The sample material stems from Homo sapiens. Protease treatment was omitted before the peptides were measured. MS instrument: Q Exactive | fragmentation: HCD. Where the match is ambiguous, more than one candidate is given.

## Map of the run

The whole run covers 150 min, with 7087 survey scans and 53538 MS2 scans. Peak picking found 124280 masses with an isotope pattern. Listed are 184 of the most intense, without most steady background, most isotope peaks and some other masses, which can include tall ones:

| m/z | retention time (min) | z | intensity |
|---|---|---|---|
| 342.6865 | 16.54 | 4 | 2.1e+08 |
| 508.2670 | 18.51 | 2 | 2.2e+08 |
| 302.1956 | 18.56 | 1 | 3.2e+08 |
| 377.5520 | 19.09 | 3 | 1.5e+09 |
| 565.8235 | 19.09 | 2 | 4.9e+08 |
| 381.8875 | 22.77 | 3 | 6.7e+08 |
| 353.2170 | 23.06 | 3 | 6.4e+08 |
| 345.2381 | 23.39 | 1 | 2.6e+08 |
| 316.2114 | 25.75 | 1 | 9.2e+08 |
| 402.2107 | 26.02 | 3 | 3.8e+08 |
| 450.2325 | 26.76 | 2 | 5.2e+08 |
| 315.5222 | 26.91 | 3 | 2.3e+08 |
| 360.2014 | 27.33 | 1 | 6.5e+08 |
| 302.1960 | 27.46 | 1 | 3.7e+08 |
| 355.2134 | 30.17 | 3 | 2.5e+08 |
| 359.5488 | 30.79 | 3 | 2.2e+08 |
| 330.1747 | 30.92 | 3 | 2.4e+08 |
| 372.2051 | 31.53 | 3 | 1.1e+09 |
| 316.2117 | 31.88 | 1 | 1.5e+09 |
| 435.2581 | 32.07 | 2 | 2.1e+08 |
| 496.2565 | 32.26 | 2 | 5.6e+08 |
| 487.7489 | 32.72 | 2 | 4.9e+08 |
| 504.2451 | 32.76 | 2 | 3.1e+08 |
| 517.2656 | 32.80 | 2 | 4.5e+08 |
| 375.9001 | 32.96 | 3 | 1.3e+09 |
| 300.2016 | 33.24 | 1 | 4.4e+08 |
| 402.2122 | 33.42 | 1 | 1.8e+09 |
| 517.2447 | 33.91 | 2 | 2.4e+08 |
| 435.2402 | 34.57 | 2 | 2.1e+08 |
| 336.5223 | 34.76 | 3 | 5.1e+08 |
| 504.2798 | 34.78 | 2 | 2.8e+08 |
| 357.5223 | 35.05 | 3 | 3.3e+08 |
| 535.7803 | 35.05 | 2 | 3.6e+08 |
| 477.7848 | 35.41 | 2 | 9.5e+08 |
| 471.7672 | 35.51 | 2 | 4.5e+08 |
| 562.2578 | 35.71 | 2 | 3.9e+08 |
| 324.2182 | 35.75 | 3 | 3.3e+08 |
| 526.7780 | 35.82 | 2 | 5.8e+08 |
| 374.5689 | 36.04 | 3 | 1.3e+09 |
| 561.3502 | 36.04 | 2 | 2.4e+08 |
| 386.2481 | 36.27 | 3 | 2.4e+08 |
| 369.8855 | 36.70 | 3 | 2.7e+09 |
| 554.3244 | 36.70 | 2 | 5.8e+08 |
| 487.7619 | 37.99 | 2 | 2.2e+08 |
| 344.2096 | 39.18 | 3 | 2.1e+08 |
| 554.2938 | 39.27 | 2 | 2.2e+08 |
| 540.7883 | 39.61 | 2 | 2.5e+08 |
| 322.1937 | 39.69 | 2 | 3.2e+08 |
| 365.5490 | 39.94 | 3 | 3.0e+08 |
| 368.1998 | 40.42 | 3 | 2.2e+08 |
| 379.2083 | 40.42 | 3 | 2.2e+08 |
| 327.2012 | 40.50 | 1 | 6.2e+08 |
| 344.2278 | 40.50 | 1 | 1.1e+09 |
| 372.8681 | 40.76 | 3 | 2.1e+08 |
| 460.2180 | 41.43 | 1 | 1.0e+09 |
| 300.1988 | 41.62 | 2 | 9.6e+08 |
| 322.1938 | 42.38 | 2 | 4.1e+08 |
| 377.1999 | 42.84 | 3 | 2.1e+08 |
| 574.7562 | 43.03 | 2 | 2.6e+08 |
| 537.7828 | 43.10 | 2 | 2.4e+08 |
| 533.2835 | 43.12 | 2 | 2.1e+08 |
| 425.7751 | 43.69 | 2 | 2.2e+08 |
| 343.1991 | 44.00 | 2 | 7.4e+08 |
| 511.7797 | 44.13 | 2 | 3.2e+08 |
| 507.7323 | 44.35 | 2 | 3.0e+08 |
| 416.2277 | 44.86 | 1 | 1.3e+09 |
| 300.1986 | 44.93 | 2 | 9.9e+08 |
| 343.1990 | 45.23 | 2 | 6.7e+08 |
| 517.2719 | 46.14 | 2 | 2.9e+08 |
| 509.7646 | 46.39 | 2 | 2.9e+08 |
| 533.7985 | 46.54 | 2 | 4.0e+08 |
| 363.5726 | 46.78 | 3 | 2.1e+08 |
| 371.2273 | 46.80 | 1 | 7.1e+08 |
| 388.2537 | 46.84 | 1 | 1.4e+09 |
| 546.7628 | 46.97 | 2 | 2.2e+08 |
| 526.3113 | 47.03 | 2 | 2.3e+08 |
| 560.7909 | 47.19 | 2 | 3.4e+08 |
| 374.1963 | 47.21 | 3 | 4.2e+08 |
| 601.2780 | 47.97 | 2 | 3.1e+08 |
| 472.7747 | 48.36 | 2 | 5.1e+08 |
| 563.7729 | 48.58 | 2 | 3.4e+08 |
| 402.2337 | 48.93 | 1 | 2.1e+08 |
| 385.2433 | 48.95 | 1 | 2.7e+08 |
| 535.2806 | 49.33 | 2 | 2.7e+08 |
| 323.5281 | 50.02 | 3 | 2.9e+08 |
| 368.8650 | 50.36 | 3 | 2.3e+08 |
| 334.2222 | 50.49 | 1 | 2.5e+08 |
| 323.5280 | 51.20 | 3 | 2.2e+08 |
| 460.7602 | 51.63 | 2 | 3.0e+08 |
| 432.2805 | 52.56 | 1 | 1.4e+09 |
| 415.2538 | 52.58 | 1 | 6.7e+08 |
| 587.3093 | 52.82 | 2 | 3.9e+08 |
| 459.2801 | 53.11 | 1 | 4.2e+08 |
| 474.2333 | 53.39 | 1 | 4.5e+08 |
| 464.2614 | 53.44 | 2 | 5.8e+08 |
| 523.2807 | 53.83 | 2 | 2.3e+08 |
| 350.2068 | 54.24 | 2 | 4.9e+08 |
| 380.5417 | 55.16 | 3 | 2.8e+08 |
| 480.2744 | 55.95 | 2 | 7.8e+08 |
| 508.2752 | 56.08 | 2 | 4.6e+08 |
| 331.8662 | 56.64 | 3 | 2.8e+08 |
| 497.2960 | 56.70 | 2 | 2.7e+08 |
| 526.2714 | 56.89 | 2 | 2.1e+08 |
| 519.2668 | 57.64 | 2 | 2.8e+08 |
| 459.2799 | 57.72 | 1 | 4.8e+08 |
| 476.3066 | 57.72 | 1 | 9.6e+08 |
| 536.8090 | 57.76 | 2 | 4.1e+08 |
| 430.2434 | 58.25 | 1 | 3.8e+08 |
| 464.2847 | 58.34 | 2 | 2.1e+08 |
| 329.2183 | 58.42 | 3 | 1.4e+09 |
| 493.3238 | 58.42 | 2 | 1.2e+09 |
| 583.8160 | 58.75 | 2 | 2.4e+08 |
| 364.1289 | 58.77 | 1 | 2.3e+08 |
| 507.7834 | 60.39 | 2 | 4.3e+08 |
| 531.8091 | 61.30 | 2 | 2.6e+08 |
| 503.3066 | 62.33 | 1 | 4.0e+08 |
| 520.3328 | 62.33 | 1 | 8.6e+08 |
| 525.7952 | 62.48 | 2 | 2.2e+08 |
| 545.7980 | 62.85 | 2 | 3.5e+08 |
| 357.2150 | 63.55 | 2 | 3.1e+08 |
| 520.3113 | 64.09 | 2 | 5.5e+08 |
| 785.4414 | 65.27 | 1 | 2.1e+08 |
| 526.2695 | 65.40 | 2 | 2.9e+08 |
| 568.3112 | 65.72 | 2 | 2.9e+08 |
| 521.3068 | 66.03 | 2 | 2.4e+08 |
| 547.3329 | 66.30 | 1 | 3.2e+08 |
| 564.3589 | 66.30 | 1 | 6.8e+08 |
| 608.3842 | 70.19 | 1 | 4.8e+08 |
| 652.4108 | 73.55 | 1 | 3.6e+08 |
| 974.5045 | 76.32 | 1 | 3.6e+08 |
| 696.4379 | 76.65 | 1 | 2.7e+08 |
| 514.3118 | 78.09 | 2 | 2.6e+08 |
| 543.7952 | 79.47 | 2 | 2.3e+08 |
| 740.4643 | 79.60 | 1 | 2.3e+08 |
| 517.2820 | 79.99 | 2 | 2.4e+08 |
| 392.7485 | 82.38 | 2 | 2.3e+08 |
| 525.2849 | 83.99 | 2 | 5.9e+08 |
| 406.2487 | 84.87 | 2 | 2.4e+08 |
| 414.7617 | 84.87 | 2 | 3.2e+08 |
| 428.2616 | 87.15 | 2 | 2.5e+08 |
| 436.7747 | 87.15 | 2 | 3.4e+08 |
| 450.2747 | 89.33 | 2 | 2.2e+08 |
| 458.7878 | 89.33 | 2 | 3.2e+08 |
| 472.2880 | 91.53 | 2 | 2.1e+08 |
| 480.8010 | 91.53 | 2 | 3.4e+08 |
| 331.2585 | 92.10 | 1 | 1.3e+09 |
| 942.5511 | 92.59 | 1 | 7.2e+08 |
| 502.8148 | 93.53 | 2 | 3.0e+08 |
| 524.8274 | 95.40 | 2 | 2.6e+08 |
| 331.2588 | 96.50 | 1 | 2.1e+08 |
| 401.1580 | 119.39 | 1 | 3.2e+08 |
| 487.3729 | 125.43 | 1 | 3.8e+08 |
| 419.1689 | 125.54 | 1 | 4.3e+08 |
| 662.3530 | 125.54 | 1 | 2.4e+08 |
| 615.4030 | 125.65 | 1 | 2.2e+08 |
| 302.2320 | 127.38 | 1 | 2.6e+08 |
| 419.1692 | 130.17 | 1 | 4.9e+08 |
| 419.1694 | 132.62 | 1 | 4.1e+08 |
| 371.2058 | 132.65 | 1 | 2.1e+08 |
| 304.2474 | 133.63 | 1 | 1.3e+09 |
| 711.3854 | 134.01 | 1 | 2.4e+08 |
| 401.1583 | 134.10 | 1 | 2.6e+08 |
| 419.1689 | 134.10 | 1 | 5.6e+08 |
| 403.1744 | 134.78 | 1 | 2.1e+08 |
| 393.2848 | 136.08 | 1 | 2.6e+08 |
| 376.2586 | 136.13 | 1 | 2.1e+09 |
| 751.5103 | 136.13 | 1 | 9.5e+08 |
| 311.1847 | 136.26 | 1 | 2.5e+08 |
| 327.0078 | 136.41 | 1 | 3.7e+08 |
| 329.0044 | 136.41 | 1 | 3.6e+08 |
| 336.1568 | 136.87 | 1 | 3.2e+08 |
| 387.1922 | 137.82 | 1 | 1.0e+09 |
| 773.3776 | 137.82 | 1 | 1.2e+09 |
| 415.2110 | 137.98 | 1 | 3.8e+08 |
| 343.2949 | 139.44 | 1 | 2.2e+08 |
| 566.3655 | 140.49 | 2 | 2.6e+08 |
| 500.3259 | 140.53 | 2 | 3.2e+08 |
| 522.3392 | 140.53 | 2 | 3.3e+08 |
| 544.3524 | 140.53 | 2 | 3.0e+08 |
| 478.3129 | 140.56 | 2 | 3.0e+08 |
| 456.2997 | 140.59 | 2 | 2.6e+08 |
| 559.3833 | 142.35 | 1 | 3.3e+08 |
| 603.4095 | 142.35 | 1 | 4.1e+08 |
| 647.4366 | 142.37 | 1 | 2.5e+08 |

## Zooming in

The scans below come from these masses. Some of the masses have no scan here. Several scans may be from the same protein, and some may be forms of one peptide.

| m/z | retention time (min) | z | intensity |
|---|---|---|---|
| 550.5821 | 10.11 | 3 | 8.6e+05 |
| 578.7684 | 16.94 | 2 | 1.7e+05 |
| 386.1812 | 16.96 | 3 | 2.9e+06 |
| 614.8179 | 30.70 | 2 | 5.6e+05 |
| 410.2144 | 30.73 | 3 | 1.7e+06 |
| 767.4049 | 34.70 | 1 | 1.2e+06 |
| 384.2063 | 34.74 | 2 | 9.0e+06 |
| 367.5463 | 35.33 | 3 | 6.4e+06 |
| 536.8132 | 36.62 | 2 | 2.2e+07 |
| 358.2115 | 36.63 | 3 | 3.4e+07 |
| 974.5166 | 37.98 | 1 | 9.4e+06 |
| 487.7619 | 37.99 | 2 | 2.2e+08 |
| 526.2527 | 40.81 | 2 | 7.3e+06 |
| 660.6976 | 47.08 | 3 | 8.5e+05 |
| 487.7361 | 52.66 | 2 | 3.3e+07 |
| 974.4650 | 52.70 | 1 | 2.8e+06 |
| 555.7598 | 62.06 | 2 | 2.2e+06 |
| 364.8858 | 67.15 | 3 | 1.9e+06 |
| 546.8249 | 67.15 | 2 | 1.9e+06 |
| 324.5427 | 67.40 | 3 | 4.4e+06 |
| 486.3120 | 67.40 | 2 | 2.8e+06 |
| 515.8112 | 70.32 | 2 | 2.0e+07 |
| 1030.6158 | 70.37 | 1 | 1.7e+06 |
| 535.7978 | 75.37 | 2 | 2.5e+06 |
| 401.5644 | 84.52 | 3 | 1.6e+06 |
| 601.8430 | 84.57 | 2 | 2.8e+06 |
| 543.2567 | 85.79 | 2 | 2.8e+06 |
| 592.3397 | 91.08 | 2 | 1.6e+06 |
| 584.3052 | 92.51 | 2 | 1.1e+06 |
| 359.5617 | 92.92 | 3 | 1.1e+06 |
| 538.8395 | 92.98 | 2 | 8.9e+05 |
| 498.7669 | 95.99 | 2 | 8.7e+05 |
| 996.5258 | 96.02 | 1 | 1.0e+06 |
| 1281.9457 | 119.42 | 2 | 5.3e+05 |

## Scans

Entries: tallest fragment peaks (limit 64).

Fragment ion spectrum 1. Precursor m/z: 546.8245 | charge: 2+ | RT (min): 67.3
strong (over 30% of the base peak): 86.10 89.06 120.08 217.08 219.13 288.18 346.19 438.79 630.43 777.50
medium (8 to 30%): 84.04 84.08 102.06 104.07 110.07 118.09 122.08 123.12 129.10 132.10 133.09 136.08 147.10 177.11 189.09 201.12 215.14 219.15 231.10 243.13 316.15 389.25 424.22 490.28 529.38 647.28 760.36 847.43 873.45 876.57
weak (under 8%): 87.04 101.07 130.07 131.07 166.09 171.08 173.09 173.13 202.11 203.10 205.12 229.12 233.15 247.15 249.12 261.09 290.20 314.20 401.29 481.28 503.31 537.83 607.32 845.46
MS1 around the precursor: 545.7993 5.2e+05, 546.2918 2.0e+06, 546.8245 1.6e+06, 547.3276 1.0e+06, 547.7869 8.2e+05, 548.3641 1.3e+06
ID: SEVFTKIRL - confident
From: Centromere/kinetochore protein zw10 homolog (ZW10, O43264)
Peak annotations: immonium E-H2O = 84.04 | immonium K-NH3 = 84.08 | immonium L/I = 86.10 | immonium E = 102.06 | immonium F = 120.08 | y1 = 132.10 | a2 = 189.09 | internal-EV-CO = 201.12 | b2 = 217.08 | internal-VF-CO = 219.15 | internal-EV = 229.12 | internal-VF = 247.15 | internal-FT = 249.12 | b3 = 316.15 | y6++ = 389.25 | y3 = 401.29 | y7++ = 438.79 | b8++ = 481.28 | y8++ = 503.31 | y4 = 529.38 | y5 = 630.43 | y6 = 777.50 | y7 = 876.57

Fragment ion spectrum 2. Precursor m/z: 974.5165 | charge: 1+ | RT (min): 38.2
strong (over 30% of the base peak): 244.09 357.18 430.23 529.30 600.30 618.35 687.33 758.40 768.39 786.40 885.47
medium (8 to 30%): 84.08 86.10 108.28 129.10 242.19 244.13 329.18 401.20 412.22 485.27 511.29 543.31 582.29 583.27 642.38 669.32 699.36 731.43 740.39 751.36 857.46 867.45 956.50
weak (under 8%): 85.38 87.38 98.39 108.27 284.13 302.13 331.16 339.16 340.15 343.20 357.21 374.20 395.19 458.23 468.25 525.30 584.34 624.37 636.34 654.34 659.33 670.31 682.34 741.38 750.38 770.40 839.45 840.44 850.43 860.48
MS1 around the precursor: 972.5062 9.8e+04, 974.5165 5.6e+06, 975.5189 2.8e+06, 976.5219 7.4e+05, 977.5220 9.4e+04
ID: NEIKDSVVA - confident
From: Elongation factor 2 (EEF2, P13639)
Peak annotations: immonium K-NH3 = 84.08 | immonium L/I = 86.10 | internal-IK = 242.19 | b2 = 244.09 | internal-KD = 244.13 | internal-DSV-H2O = 284.13 | internal-DSV = 302.13 | a3 = 329.18 | internal-KDS = 331.16 | b3 = 357.18 | y4-H2O = 357.21 | internal-DSVV = 401.20 | internal-KDSV = 430.23 | b4-NH3 = 468.25 | b4 = 485.27 | b5-H2O = 582.29 | b5-NH3 = 583.27 | b5 = 600.30 | y6 = 618.35 | a6 = 659.33 | b6-H2O = 669.32 | b6 = 687.33 | y7 = 731.43 | a7 = 758.40 | b7-H2O = 768.39 | b7 = 786.40 | y8 = 860.48 | b8-H2O = 867.45 | b8 = 885.47 | precursor-H2O = 956.50

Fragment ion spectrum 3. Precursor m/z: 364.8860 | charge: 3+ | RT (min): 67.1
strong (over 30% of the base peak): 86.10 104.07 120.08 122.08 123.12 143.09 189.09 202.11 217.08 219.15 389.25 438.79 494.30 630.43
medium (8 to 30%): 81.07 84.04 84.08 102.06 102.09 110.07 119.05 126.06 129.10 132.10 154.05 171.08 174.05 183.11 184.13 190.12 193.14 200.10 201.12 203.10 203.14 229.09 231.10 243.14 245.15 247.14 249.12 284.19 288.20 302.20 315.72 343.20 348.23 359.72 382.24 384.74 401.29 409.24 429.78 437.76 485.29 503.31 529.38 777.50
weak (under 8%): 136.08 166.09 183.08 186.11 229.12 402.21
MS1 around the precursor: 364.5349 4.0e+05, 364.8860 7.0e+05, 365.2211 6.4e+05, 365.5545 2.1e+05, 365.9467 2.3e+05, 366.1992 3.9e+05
Same neutral mass as scan 1, in a different charge state and at about the same time. Shared peaks include that scan's y1, y3, y4, y5, y6, y6++, y7++ and y8++.
ID: SEVFTKIRL - confident
From: Centromere/kinetochore protein zw10 homolog (ZW10, O43264)
Peak annotations: immonium E-H2O = 84.04 | immonium K-NH3 = 84.08 | immonium L/I = 86.10 | immonium E = 102.06 | immonium F = 120.08 | y1 = 132.10 | a2 = 189.09 | internal-EV-CO = 201.12 | b2 = 217.08 | internal-VF-CO = 219.15 | internal-EV = 229.12 | internal-VF = 247.14 | internal-FT = 249.12 | y2 = 288.20 | y5++ = 315.72 | y6++ = 389.25 | y3 = 401.29 | y7-H2O++ = 429.78 | y7++ = 438.79 | y8-H2O++ = 494.30 | y8++ = 503.31 | y4 = 529.38 | y5 = 630.43 | y6 = 777.50

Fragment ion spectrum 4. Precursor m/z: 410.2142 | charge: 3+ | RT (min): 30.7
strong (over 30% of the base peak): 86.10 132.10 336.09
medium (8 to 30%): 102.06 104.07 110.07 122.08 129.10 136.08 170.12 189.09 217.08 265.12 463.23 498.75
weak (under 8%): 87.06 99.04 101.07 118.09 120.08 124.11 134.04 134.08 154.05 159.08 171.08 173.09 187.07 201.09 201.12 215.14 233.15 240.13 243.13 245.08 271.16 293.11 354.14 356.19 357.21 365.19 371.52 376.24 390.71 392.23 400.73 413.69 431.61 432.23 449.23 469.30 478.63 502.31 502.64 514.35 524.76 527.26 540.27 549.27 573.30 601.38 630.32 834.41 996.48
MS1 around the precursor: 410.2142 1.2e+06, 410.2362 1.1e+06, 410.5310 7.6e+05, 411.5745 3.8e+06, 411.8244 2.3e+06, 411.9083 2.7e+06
ID: SEHQSRTVATL - confident
From: Protein unc-45 homolog A (UNC45A, Q9H3U1)
Peak annotations: immonium L/I = 86.10 | immonium Q = 101.07 | immonium E = 102.06 | immonium H = 110.07 | y1 = 132.10 | internal-AT = 173.09 | a2 = 189.09 | internal-TV = 201.12 | y2-H2O = 215.14 | b2 = 217.08 | y2 = 233.15 | b3 = 354.14 | b7++ = 413.69 | b8++ = 463.23 | b9++ = 498.75 | b10-H2O++ = 540.27 | b10++ = 549.27 | b9 = 996.48

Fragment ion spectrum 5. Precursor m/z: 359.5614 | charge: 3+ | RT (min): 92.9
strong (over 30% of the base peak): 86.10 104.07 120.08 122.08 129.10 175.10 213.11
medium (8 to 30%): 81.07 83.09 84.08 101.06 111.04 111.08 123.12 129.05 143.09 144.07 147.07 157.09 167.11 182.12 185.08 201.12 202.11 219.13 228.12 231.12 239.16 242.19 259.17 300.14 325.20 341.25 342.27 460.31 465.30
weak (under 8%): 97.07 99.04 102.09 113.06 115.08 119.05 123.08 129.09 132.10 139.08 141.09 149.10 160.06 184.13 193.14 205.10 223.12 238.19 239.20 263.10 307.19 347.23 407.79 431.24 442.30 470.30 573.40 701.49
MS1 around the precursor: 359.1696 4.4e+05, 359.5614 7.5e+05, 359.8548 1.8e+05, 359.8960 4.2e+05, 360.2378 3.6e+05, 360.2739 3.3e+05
ID: FDLKILKSL - confident
From: Centromere/kinetochore protein zw10 homolog (ZW10, O43264)
Peak annotations: immonium K-NH3 = 84.08 | immonium L/I = 86.10 | immonium F = 120.08 | y1 = 132.10 | y2-H2O = 201.12 | y2 = 219.13 | b2 = 263.10 | y3 = 347.23 | y7++ = 407.79 | y4-H2O = 442.30 | y4 = 460.31 | y8++ = 465.30 | internal-DLKI = 470.30 | y5 = 573.40 | y6 = 701.49

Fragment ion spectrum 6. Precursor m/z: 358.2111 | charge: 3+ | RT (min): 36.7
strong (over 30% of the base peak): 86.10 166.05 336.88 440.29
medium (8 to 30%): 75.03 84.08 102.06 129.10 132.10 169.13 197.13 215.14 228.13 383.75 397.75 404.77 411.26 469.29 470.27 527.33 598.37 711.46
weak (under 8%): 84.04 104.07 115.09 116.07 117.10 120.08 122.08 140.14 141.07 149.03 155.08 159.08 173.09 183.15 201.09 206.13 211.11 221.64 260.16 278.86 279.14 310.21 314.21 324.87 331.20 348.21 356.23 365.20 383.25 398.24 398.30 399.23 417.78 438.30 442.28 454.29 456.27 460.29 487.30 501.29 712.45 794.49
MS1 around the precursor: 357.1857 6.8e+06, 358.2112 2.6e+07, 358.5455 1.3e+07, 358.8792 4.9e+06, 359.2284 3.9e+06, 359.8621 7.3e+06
ID: AERIKPVLM[Oxidation] - confident
From: Elongation factor 2 (EEF2, P13639)
Peak annotations: immonium E-H2O = 84.04 | immonium K-NH3 = 84.08 | immonium L/I = 86.10 | immonium E = 102.06 | y1 = 166.05 | a2 = 173.09 | b2 = 201.09 | y2-CH4SO = 215.14 | y2 = 279.14 | internal-PVL = 310.21 | y3-CH4SO = 314.21 | precursor-CH4SO+++ = 336.88 | b6++ = 348.21 | b7++ = 397.75 | y4-CH4SO = 411.26 | internal-IKPV = 438.30 | a4 = 442.28 | b8++ = 454.29 | y8-CH4SO++ = 469.29 | b4 = 470.27 | y8++ = 501.29 | internal-ERIK = 527.33 | b5 = 598.37 | b7 = 794.49

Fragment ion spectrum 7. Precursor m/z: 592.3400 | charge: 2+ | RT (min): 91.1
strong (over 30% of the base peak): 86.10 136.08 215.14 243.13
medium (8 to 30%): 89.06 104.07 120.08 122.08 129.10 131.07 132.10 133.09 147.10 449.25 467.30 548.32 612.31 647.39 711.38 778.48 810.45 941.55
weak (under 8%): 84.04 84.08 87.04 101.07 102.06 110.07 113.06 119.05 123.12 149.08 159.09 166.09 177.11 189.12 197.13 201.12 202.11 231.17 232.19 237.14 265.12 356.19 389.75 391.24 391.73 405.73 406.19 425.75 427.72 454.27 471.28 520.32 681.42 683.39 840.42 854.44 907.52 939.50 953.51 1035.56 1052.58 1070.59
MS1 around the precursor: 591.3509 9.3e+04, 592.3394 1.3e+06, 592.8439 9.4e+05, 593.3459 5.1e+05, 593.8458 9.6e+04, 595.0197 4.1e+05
ID: IEYPTLHVVL - confident
From: Box C/D snoRNA protein 1 (ZNHIT6, Q9NWK9)
Peak annotations: immonium E-H2O = 84.04 | immonium L/I = 86.10 | immonium E = 102.06 | immonium H = 110.07 | y1 = 132.10 | immonium Y = 136.08 | a2 = 215.14 | y2 = 231.17 | internal-HV = 237.14 | b2 = 243.13 | y7++ = 389.75 | b7++ = 427.72 | internal-PTLH = 449.25 | y4 = 467.30 | y8++ = 471.28 | internal-PTLHV = 548.32 | internal-PTLHVV = 647.39 | y6 = 681.42 | y7 = 778.48 | b7 = 854.44 | y8 = 941.55 | b8 = 953.51 | b9 = 1052.58 | y9 = 1070.59

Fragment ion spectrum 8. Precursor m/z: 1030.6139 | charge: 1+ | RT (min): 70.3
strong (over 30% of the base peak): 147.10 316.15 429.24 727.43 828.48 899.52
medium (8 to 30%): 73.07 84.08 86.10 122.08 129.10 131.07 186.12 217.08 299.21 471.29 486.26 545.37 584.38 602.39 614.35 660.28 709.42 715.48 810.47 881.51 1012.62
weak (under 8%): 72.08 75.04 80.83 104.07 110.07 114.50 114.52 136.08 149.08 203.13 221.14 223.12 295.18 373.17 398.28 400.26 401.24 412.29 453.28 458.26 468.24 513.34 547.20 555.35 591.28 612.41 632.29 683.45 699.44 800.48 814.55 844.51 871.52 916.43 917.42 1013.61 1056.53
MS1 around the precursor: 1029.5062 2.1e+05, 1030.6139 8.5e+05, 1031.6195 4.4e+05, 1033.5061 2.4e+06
ID: SEVIGKITAL - confident
From: Centromere/kinetochore protein zw10 homolog (ZW10, O43264)
Peak annotations: immonium V = 72.08 | immonium K-NH3 = 84.08 | immonium L/I = 86.10 | internal-GK = 186.12 | b2 = 217.08 | internal-IGK = 299.21 | b3 = 316.15 | internal-VIGK = 398.28 | internal-GKIT = 400.26 | a4 = 401.24 | internal-IGKI = 412.29 | b4 = 429.24 | a5 = 458.26 | b5-H2O = 468.24 | b5 = 486.26 | y5 = 545.37 | y6-H2O = 584.38 | y6 = 602.39 | b6 = 614.35 | a7 = 699.44 | b7-H2O = 709.42 | y7 = 715.48 | b7 = 727.43 | b8-H2O = 810.47 | b8 = 828.48 | a9 = 871.52 | b9-H2O = 881.51 | b9 = 899.52

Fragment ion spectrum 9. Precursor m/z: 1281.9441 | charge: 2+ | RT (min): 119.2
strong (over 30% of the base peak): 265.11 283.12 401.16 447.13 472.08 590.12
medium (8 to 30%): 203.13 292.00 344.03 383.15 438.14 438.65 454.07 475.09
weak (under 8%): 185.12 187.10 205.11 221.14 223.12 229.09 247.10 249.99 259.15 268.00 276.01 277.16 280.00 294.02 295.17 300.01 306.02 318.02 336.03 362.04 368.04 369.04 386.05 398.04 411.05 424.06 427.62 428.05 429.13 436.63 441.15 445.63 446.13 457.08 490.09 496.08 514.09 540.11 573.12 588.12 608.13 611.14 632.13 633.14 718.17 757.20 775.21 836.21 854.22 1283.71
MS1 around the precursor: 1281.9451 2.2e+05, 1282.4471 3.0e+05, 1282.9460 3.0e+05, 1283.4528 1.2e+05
ID: none found

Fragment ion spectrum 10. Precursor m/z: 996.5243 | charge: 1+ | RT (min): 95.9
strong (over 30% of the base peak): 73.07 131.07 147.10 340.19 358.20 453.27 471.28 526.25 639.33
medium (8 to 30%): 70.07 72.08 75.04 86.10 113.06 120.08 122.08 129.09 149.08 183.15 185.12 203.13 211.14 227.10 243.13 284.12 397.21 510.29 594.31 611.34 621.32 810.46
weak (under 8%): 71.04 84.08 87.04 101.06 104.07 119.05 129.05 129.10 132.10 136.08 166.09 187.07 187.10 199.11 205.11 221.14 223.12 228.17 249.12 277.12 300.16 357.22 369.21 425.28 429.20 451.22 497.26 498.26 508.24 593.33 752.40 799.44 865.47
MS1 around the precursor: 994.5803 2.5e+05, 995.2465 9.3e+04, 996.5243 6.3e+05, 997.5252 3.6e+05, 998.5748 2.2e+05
ID: GEPLELPEL - confident
From: Condensin complex subunit 2 (NCAPH, Q15003)
Peak annotations: immonium P = 70.07 | immonium L/I = 86.10 | y1 = 132.10 | b2 = 187.07 | y2-H2O = 243.13 | b3 = 284.12 | y3-H2O = 340.19 | y3 = 358.20 | a4 = 369.21 | b4 = 397.21 | y4-H2O = 453.27 | y4 = 471.28 | a5 = 498.26 | b5-H2O = 508.24 | b5 = 526.25 | a6 = 611.34 | b6-H2O = 621.32 | b6 = 639.33 | y7 = 810.46

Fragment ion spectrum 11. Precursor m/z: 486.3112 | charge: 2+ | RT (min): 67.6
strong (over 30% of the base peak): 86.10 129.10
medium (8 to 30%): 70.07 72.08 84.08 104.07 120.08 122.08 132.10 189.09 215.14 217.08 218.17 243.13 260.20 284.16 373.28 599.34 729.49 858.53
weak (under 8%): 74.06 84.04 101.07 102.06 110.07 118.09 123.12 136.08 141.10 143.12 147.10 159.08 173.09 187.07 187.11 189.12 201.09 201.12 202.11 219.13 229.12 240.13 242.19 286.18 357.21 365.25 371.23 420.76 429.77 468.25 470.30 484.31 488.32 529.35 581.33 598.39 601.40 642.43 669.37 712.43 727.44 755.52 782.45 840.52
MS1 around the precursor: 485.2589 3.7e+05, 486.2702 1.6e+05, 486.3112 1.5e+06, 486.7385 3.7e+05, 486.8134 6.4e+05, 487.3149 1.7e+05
ID: IEKLDIKL - confident
From: Elongation factor 2 (EEF2, P13639)
Peak annotations: immonium E-H2O = 84.04 | immonium K-NH3 = 84.08 | immonium L/I = 86.10 | immonium E = 102.06 | y1 = 132.10 | internal-LD-CO = 201.12 | a2 = 215.14 | internal-LD = 229.12 | y2-H2O = 242.19 | b2 = 243.13 | y2 = 260.20 | internal-KLD = 357.21 | y6++ = 365.25 | b3 = 371.23 | y3 = 373.28 | b7++ = 420.76 | y7++ = 429.77 | y4-H2O = 470.30 | b4 = 484.31 | b5-H2O = 581.33 | b5 = 599.34 | y5 = 601.40 | b6 = 712.43 | y6 = 729.49 | b7 = 840.52 | y7 = 858.53

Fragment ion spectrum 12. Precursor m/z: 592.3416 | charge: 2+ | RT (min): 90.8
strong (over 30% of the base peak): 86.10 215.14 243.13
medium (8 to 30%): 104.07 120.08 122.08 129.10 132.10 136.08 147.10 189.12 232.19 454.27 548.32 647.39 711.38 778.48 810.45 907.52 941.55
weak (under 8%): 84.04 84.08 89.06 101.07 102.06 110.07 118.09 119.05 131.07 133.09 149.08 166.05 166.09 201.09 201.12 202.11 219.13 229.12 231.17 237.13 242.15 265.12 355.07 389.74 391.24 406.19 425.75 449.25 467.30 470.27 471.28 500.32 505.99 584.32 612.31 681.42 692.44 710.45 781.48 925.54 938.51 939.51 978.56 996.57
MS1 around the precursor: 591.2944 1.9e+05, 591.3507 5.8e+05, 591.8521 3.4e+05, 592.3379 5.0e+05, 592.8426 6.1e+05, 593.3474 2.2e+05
The same precursor as scan 7 and at about the same time. Shared peaks include scan 7's b2, y1, y2, y4, y7, y7++, y8 and y8++.
ID: IEYPTLHVVL - confident
From: Box C/D snoRNA protein 1 (ZNHIT6, Q9NWK9)
Peak annotations: immonium E-H2O = 84.04 | immonium L/I = 86.10 | immonium E = 102.06 | immonium H = 110.07 | y1 = 132.10 | immonium Y = 136.08 | a2 = 215.14 | y2 = 231.17 | internal-HV = 237.13 | b2 = 243.13 | y7++ = 389.74 | b3 = 406.19 | internal-PTLH = 449.25 | y4 = 467.30 | y8++ = 471.28 | internal-PTLHV = 548.32 | internal-PTLHVV = 647.39 | y7 = 778.48 | y8 = 941.55

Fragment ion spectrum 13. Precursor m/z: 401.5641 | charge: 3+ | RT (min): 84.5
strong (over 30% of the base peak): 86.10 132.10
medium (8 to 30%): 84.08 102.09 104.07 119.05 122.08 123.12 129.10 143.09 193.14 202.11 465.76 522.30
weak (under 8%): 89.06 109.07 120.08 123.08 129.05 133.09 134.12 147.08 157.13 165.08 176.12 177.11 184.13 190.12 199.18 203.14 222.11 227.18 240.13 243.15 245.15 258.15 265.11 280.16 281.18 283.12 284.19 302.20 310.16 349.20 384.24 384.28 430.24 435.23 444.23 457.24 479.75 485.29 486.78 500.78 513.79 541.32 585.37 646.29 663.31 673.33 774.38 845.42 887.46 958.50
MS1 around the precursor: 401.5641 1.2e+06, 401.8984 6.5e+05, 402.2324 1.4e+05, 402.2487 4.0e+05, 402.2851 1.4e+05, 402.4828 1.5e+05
ID: KESWDKILAL - confident
From: DNA primase small subunit (PRIM1, P49642)
Peak annotations: immonium K-NH3 = 84.08 | immonium L/I = 86.10 | y1 = 132.10 | y2 = 203.14 | b2-H2O = 240.13 | b2 = 258.15 | b7-H2O++ = 435.23 | b7++ = 444.23 | b8++ = 500.78 | b5 = 646.29 | b6 = 774.38 | b7 = 887.46

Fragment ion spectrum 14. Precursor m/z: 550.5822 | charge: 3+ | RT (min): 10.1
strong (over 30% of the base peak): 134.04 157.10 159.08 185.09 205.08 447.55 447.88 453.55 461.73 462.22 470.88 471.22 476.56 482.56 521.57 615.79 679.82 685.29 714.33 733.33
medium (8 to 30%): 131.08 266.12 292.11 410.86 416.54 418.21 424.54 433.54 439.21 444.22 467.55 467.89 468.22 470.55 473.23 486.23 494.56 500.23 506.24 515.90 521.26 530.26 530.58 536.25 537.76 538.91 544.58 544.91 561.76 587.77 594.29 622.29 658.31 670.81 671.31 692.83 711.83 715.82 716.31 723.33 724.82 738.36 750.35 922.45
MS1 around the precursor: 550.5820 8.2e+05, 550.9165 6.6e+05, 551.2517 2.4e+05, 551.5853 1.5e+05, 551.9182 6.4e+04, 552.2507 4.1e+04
ID: none found

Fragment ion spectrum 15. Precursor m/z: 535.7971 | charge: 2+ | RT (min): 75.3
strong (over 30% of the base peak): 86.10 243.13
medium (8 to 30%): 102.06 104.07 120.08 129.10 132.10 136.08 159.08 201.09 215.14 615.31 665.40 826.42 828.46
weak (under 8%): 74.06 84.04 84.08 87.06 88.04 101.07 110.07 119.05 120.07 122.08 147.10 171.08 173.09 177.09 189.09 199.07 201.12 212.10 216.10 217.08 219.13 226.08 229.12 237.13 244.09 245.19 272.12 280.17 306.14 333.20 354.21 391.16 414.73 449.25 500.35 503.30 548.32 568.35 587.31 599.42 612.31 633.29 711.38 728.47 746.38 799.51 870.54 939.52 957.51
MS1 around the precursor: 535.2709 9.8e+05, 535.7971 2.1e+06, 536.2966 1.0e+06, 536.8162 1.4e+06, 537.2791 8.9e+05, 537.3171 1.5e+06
Relative to scan 7, this peptide measures about 113.09 Da lighter. The peaks in common include that scan's b2. Shifted by that mass, divided by the ion's charge: that scan's y4 to 354.21 (y3 here), y6 to 568.35 (y5 here), y7 to 665.40 (y6 here), y7++ to 333.20 (y6++ here), y8 to 828.46 (y7 here).
ID: IEYPTLHVV - confident
From: Box C/D snoRNA protein 1 (ZNHIT6, Q9NWK9)
Peak annotations: immonium T = 74.06 | immonium E-H2O = 84.04 | immonium L/I = 86.10 | immonium E = 102.06 | immonium H = 110.07 | immonium Y = 136.08 | a2 = 215.14 | internal-HV = 237.13 | b2 = 243.13 | y6++ = 333.20 | y3 = 354.21 | y7++ = 414.73 | internal-PTLH = 449.25 | internal-PTLHV = 548.32 | y5 = 568.35 | y6 = 665.40 | y7 = 828.46 | y8 = 957.51

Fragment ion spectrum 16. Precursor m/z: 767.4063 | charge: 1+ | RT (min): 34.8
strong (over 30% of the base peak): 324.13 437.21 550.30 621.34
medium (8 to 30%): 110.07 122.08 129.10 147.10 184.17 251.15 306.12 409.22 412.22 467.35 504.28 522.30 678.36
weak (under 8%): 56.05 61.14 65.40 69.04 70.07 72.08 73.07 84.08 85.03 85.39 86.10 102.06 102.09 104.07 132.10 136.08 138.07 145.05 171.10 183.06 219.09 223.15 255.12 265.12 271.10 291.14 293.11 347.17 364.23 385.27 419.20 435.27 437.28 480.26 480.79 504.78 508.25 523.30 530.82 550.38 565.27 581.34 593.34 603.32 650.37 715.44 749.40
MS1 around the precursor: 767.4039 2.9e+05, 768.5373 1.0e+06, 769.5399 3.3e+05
ID: GEHIIAGA - confident
From: Elongation factor 2 (EEF2, P13639)
Peak annotations: immonium L/I = 86.10 | immonium E = 102.06 | immonium H = 110.07 | internal-HI-CO = 223.15 | internal-HI = 251.15 | b3 = 324.13 | internal-HII = 364.23 | a4 = 409.22 | b4-H2O = 419.20 | internal-HIIA = 435.27 | b4 = 437.21 | a5 = 522.30 | b5 = 550.30 | y6 = 581.34 | a6 = 593.34 | b6-H2O = 603.32 | b6 = 621.34 | a7 = 650.37 | b7 = 678.36 | precursor-H2O = 749.40

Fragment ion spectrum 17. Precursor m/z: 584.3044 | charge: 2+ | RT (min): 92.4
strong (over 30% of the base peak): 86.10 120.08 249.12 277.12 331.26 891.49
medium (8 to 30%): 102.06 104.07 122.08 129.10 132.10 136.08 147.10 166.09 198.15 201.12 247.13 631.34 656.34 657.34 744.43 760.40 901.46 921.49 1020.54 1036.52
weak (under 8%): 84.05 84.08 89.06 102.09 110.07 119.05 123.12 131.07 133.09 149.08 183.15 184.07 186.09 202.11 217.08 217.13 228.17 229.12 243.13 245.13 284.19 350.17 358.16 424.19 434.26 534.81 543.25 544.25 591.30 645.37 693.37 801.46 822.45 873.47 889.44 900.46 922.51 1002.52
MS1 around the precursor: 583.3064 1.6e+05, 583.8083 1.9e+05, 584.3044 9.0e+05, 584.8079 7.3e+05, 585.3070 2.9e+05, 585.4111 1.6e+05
ID: FEFIRVEDI - confident
From: Serine/threonine-protein phosphatase 4 regulatory subunit 3A (PPP4R3A, Q6IN85) (or a close relative)
Peak annotations: immonium E-H2O = 84.05 | immonium L/I = 86.10 | immonium E = 102.06 | immonium F = 120.08 | y1 = 132.10 | y2-H2O = 229.12 | y2 = 247.13 | a2 = 249.12 | b2 = 277.12 | y3-H2O = 358.16 | b3 = 424.19 | y5 = 631.34 | b5 = 693.37 | y6 = 744.43 | y7 = 891.49 | y8-H2O = 1002.52 | y8 = 1020.54 | b8 = 1036.52

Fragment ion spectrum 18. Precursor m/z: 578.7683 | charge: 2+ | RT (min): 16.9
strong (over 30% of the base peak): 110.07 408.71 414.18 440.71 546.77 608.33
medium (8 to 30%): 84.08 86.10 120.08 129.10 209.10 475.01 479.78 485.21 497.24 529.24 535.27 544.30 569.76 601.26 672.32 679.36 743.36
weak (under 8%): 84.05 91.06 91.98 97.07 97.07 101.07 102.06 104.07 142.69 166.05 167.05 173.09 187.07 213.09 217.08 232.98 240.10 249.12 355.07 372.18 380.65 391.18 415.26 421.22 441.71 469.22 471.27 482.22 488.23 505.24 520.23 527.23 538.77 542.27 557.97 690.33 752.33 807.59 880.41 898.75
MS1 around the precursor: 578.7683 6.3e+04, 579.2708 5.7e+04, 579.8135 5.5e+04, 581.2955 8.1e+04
ID: FEHAHNM[Oxidation]RV - confident
From: Elongation factor 2 (EEF2, P13639)
Peak annotations: immonium E-H2O = 84.05 | immonium E = 102.06 | immonium H = 110.07 | immonium F = 120.08 | a2 = 249.12 | y6++ = 372.18 | y7-CH4SO++ = 408.71 | b3 = 414.18 | y3 = 421.22 | y7++ = 440.71 | y4-CH4SO = 471.27 | b4 = 485.21 | y8++ = 505.24 | b8++ = 520.23 | y4 = 535.27 | precursor-CH4SO++ = 546.77 | precursor-H2O++ = 569.76 | y5-CH4SO = 608.33 | y5 = 672.32 | y6-CH4SO = 679.36 | y6 = 743.36 | y7 = 880.41

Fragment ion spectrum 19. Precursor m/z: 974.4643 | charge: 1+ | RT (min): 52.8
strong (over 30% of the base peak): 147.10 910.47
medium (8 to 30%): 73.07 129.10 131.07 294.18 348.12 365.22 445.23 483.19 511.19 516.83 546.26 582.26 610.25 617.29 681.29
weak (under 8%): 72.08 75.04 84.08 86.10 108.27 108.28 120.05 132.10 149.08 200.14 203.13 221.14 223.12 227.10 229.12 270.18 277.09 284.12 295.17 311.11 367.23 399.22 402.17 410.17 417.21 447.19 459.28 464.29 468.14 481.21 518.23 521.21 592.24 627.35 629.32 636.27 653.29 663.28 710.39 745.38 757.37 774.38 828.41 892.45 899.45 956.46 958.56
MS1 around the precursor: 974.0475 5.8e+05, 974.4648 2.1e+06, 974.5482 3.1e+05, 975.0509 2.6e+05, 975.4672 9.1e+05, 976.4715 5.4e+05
ID: AEM[Oxidation]YVAKF - confident
From: Elongation factor 2 (EEF2, P13639)
Peak annotations: immonium V = 72.08 | immonium K-NH3 = 84.08 | b3-CH4SO = 284.12 | y2 = 294.18 | b3 = 348.12 | y3 = 365.22 | internal-M[Oxidation]YV = 410.17 | b4-CH4SO = 447.19 | y4 = 464.29 | internal-M[Oxidation]YVA = 481.21 | a4 = 483.19 | b4 = 511.19 | b5-CH4SO = 546.26 | a5 = 582.26 | b5-H2O = 592.24 | b5 = 610.25 | b6-CH4SO = 617.29 | y5 = 627.35 | a6 = 653.29 | b6-H2O = 663.28 | b6 = 681.29 | y6-CH4SO = 710.39 | y6 = 774.38 | precursor-CH4SO = 910.47 | precursor-H2O = 956.46

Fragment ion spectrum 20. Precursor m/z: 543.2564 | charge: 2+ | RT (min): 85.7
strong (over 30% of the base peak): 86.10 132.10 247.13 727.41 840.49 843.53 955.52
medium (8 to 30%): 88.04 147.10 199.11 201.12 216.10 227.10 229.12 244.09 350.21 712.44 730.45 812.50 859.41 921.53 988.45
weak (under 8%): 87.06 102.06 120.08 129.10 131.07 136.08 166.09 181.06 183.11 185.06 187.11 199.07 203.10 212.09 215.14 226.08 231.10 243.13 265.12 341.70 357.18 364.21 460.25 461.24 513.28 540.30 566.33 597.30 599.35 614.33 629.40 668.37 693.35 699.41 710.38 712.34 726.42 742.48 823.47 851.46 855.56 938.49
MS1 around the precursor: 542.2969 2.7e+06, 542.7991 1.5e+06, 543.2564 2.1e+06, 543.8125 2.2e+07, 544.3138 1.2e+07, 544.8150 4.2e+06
ID: PEFGDFARF - fairly confident
From: HLA class II histocompatibility antigen, DO alpha chain (HLA-DOA, P06340)
Peak annotations: immonium D = 88.04 | immonium E = 102.06 | immonium F = 120.08 | y1 = 166.09 | a2 = 199.11 | b2 = 227.10 | y4 = 540.30 | y6 = 712.34 | y7 = 859.41 | y8 = 988.45
Likely also present: NEIRTLIDL (2+, m/z 543.81): y1 = 132.10 | b2 = 244.09 | y2 = 247.13 | b3 = 357.18 | b4 = 513.28 | b5 = 614.33 | b6 = 727.41 | y6 = 730.45 | b7 = 840.49 | y7 = 843.53 | b8 = 955.52

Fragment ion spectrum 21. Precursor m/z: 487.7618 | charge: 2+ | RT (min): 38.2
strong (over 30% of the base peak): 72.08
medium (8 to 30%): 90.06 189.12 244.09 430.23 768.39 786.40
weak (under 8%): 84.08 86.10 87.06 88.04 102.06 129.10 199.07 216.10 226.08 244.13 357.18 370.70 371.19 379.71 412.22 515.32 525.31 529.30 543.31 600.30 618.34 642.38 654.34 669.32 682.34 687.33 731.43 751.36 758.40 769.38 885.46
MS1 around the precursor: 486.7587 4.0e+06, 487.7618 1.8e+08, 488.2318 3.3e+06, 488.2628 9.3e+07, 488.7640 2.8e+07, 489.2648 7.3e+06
Same neutral mass as scan 2, in a different charge state and at about the same time. Recurring here: that scan's b2, b3, b5, b6, b7, b8, y6 and y7.
ID: NEIKDSVVA - confident
From: Elongation factor 2 (EEF2, P13639)
Peak annotations: immonium V = 72.08 | immonium K-NH3 = 84.08 | immonium L/I = 86.10 | a1 = 87.06 | immonium D = 88.04 | y1 = 90.06 | immonium E = 102.06 | y2 = 189.12 | a2 = 216.10 | b2-H2O = 226.08 | b2 = 244.09 | internal-KD = 244.13 | b3 = 357.18 | internal-KDSV = 430.23 | b5 = 600.30 | y6 = 618.34 | b6-H2O = 669.32 | b6 = 687.33 | y7 = 731.43 | a7 = 758.40 | b7-H2O = 768.39 | b7-NH3 = 769.38 | b7 = 786.40 | b8 = 885.46

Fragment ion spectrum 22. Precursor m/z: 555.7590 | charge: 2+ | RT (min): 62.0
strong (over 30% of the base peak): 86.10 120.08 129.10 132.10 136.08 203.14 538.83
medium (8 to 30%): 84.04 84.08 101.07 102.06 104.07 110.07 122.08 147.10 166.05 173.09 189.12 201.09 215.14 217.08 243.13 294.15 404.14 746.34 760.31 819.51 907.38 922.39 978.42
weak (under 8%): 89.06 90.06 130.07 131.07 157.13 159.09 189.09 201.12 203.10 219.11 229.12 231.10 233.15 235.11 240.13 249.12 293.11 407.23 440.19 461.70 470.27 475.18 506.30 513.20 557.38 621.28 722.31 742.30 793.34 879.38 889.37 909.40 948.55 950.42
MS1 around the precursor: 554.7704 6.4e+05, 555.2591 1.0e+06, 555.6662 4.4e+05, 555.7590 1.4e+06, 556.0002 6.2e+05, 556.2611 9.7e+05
ID: AEKYEWDVA - tentative
From: Elongation factor 2 (EEF2, P13639), if the peptide is right
Peak annotations: immonium E-H2O = 84.04 | immonium K-NH3 = 84.08 | y1 = 90.06 | immonium E = 102.06 | immonium Y = 136.08 | immonium W = 159.09 | a2 = 173.09 | y2 = 189.12 | b2 = 201.09 | b7++ = 461.70 | b5 = 621.28 | b7 = 922.39

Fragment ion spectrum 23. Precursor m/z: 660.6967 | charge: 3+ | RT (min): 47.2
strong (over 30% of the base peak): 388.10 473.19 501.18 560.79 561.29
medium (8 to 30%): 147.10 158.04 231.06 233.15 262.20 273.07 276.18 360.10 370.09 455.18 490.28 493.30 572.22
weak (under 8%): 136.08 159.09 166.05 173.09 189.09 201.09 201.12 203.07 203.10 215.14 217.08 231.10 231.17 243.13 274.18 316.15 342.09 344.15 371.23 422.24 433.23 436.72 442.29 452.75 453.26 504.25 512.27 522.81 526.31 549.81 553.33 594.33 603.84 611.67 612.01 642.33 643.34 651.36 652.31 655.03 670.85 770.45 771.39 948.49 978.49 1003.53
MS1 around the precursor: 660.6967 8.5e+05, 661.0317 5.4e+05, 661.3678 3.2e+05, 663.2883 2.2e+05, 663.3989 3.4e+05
ID: none found

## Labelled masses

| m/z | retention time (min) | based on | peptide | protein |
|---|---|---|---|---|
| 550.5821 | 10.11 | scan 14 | unassigned | - |
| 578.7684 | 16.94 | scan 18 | FEHAHNM[Oxidation]RV | EEF2 |
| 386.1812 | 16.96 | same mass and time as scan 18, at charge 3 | FEHAHNM[Oxidation]RV | EEF2 |
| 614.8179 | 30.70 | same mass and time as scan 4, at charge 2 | SEHQSRTVATL | UNC45A |
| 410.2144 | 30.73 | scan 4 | SEHQSRTVATL | UNC45A |
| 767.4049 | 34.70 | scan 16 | GEHIIAGA | EEF2 |
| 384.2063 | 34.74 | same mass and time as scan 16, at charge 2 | GEHIIAGA | EEF2 |
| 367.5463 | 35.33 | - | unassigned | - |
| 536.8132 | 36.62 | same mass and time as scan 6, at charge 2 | AERIKPVLM[Oxidation] | EEF2 |
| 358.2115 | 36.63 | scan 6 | AERIKPVLM[Oxidation] | EEF2 |
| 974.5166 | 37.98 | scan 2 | NEIKDSVVA | EEF2 |
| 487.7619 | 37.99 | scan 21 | NEIKDSVVA | EEF2 |
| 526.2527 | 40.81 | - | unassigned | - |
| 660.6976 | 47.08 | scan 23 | unassigned | - |
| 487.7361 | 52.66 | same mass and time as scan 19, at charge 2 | AEM[Oxidation]YVAKF | EEF2 |
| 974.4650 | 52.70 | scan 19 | AEM[Oxidation]YVAKF | EEF2 |
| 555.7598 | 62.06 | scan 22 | AEKYEWDVA (uncertain) | EEF2, if the peptide is right |
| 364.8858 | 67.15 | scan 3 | SEVFTKIRL | ZW10 |
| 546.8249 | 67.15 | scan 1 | SEVFTKIRL | ZW10 |
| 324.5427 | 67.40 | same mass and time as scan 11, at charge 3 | IEKLDIKL | EEF2 |
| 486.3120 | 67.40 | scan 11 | IEKLDIKL | EEF2 |
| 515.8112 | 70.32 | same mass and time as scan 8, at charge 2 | SEVIGKITAL | ZW10 |
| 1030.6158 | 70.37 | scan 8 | SEVIGKITAL | ZW10 |
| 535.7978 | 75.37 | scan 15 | IEYPTLHVV | ZNHIT6 |
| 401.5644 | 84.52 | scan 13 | KESWDKILAL | PRIM1 |
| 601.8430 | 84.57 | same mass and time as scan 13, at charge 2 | KESWDKILAL | PRIM1 |
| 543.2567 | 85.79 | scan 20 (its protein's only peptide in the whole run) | PEFGDFARF | HLA-DOA (rests on one peptide) |
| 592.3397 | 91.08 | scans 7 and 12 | IEYPTLHVVL | ZNHIT6 |
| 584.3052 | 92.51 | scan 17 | FEFIRVEDI | PPP4R3A (or a close relative) |
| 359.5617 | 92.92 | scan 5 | FDLKILKSL | ZW10 |
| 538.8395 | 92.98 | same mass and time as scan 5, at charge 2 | FDLKILKSL | ZW10 |
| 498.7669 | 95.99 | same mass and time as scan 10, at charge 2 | GEPLELPEL | NCAPH |
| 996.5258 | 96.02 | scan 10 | GEPLELPEL | NCAPH |
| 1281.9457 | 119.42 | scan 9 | unassigned | - |

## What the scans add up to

- Scans 1, 3, 5 and 8: 3 peptides of Centromere/kinetochore protein zw10 homolog (ZW10, O43264). These scans cover residues 154-162, 290-298 and 662-671 of its 779 residues.
- Scans 2, 6, 11, 16, 18, 19 and 21: 6 peptides of Elongation factor 2 (EEF2, P13639). These scans cover residues 148-156, 229-236, 316-323, 488-496, 542-549 and 673-681 of its 858 residues. Scan 22 may belong here too.
- Scans 7, 12 and 15: 2 peptides of Box C/D snoRNA protein 1 (ZNHIT6, Q9NWK9). These scans cover residues 436-445 of its 470 residues.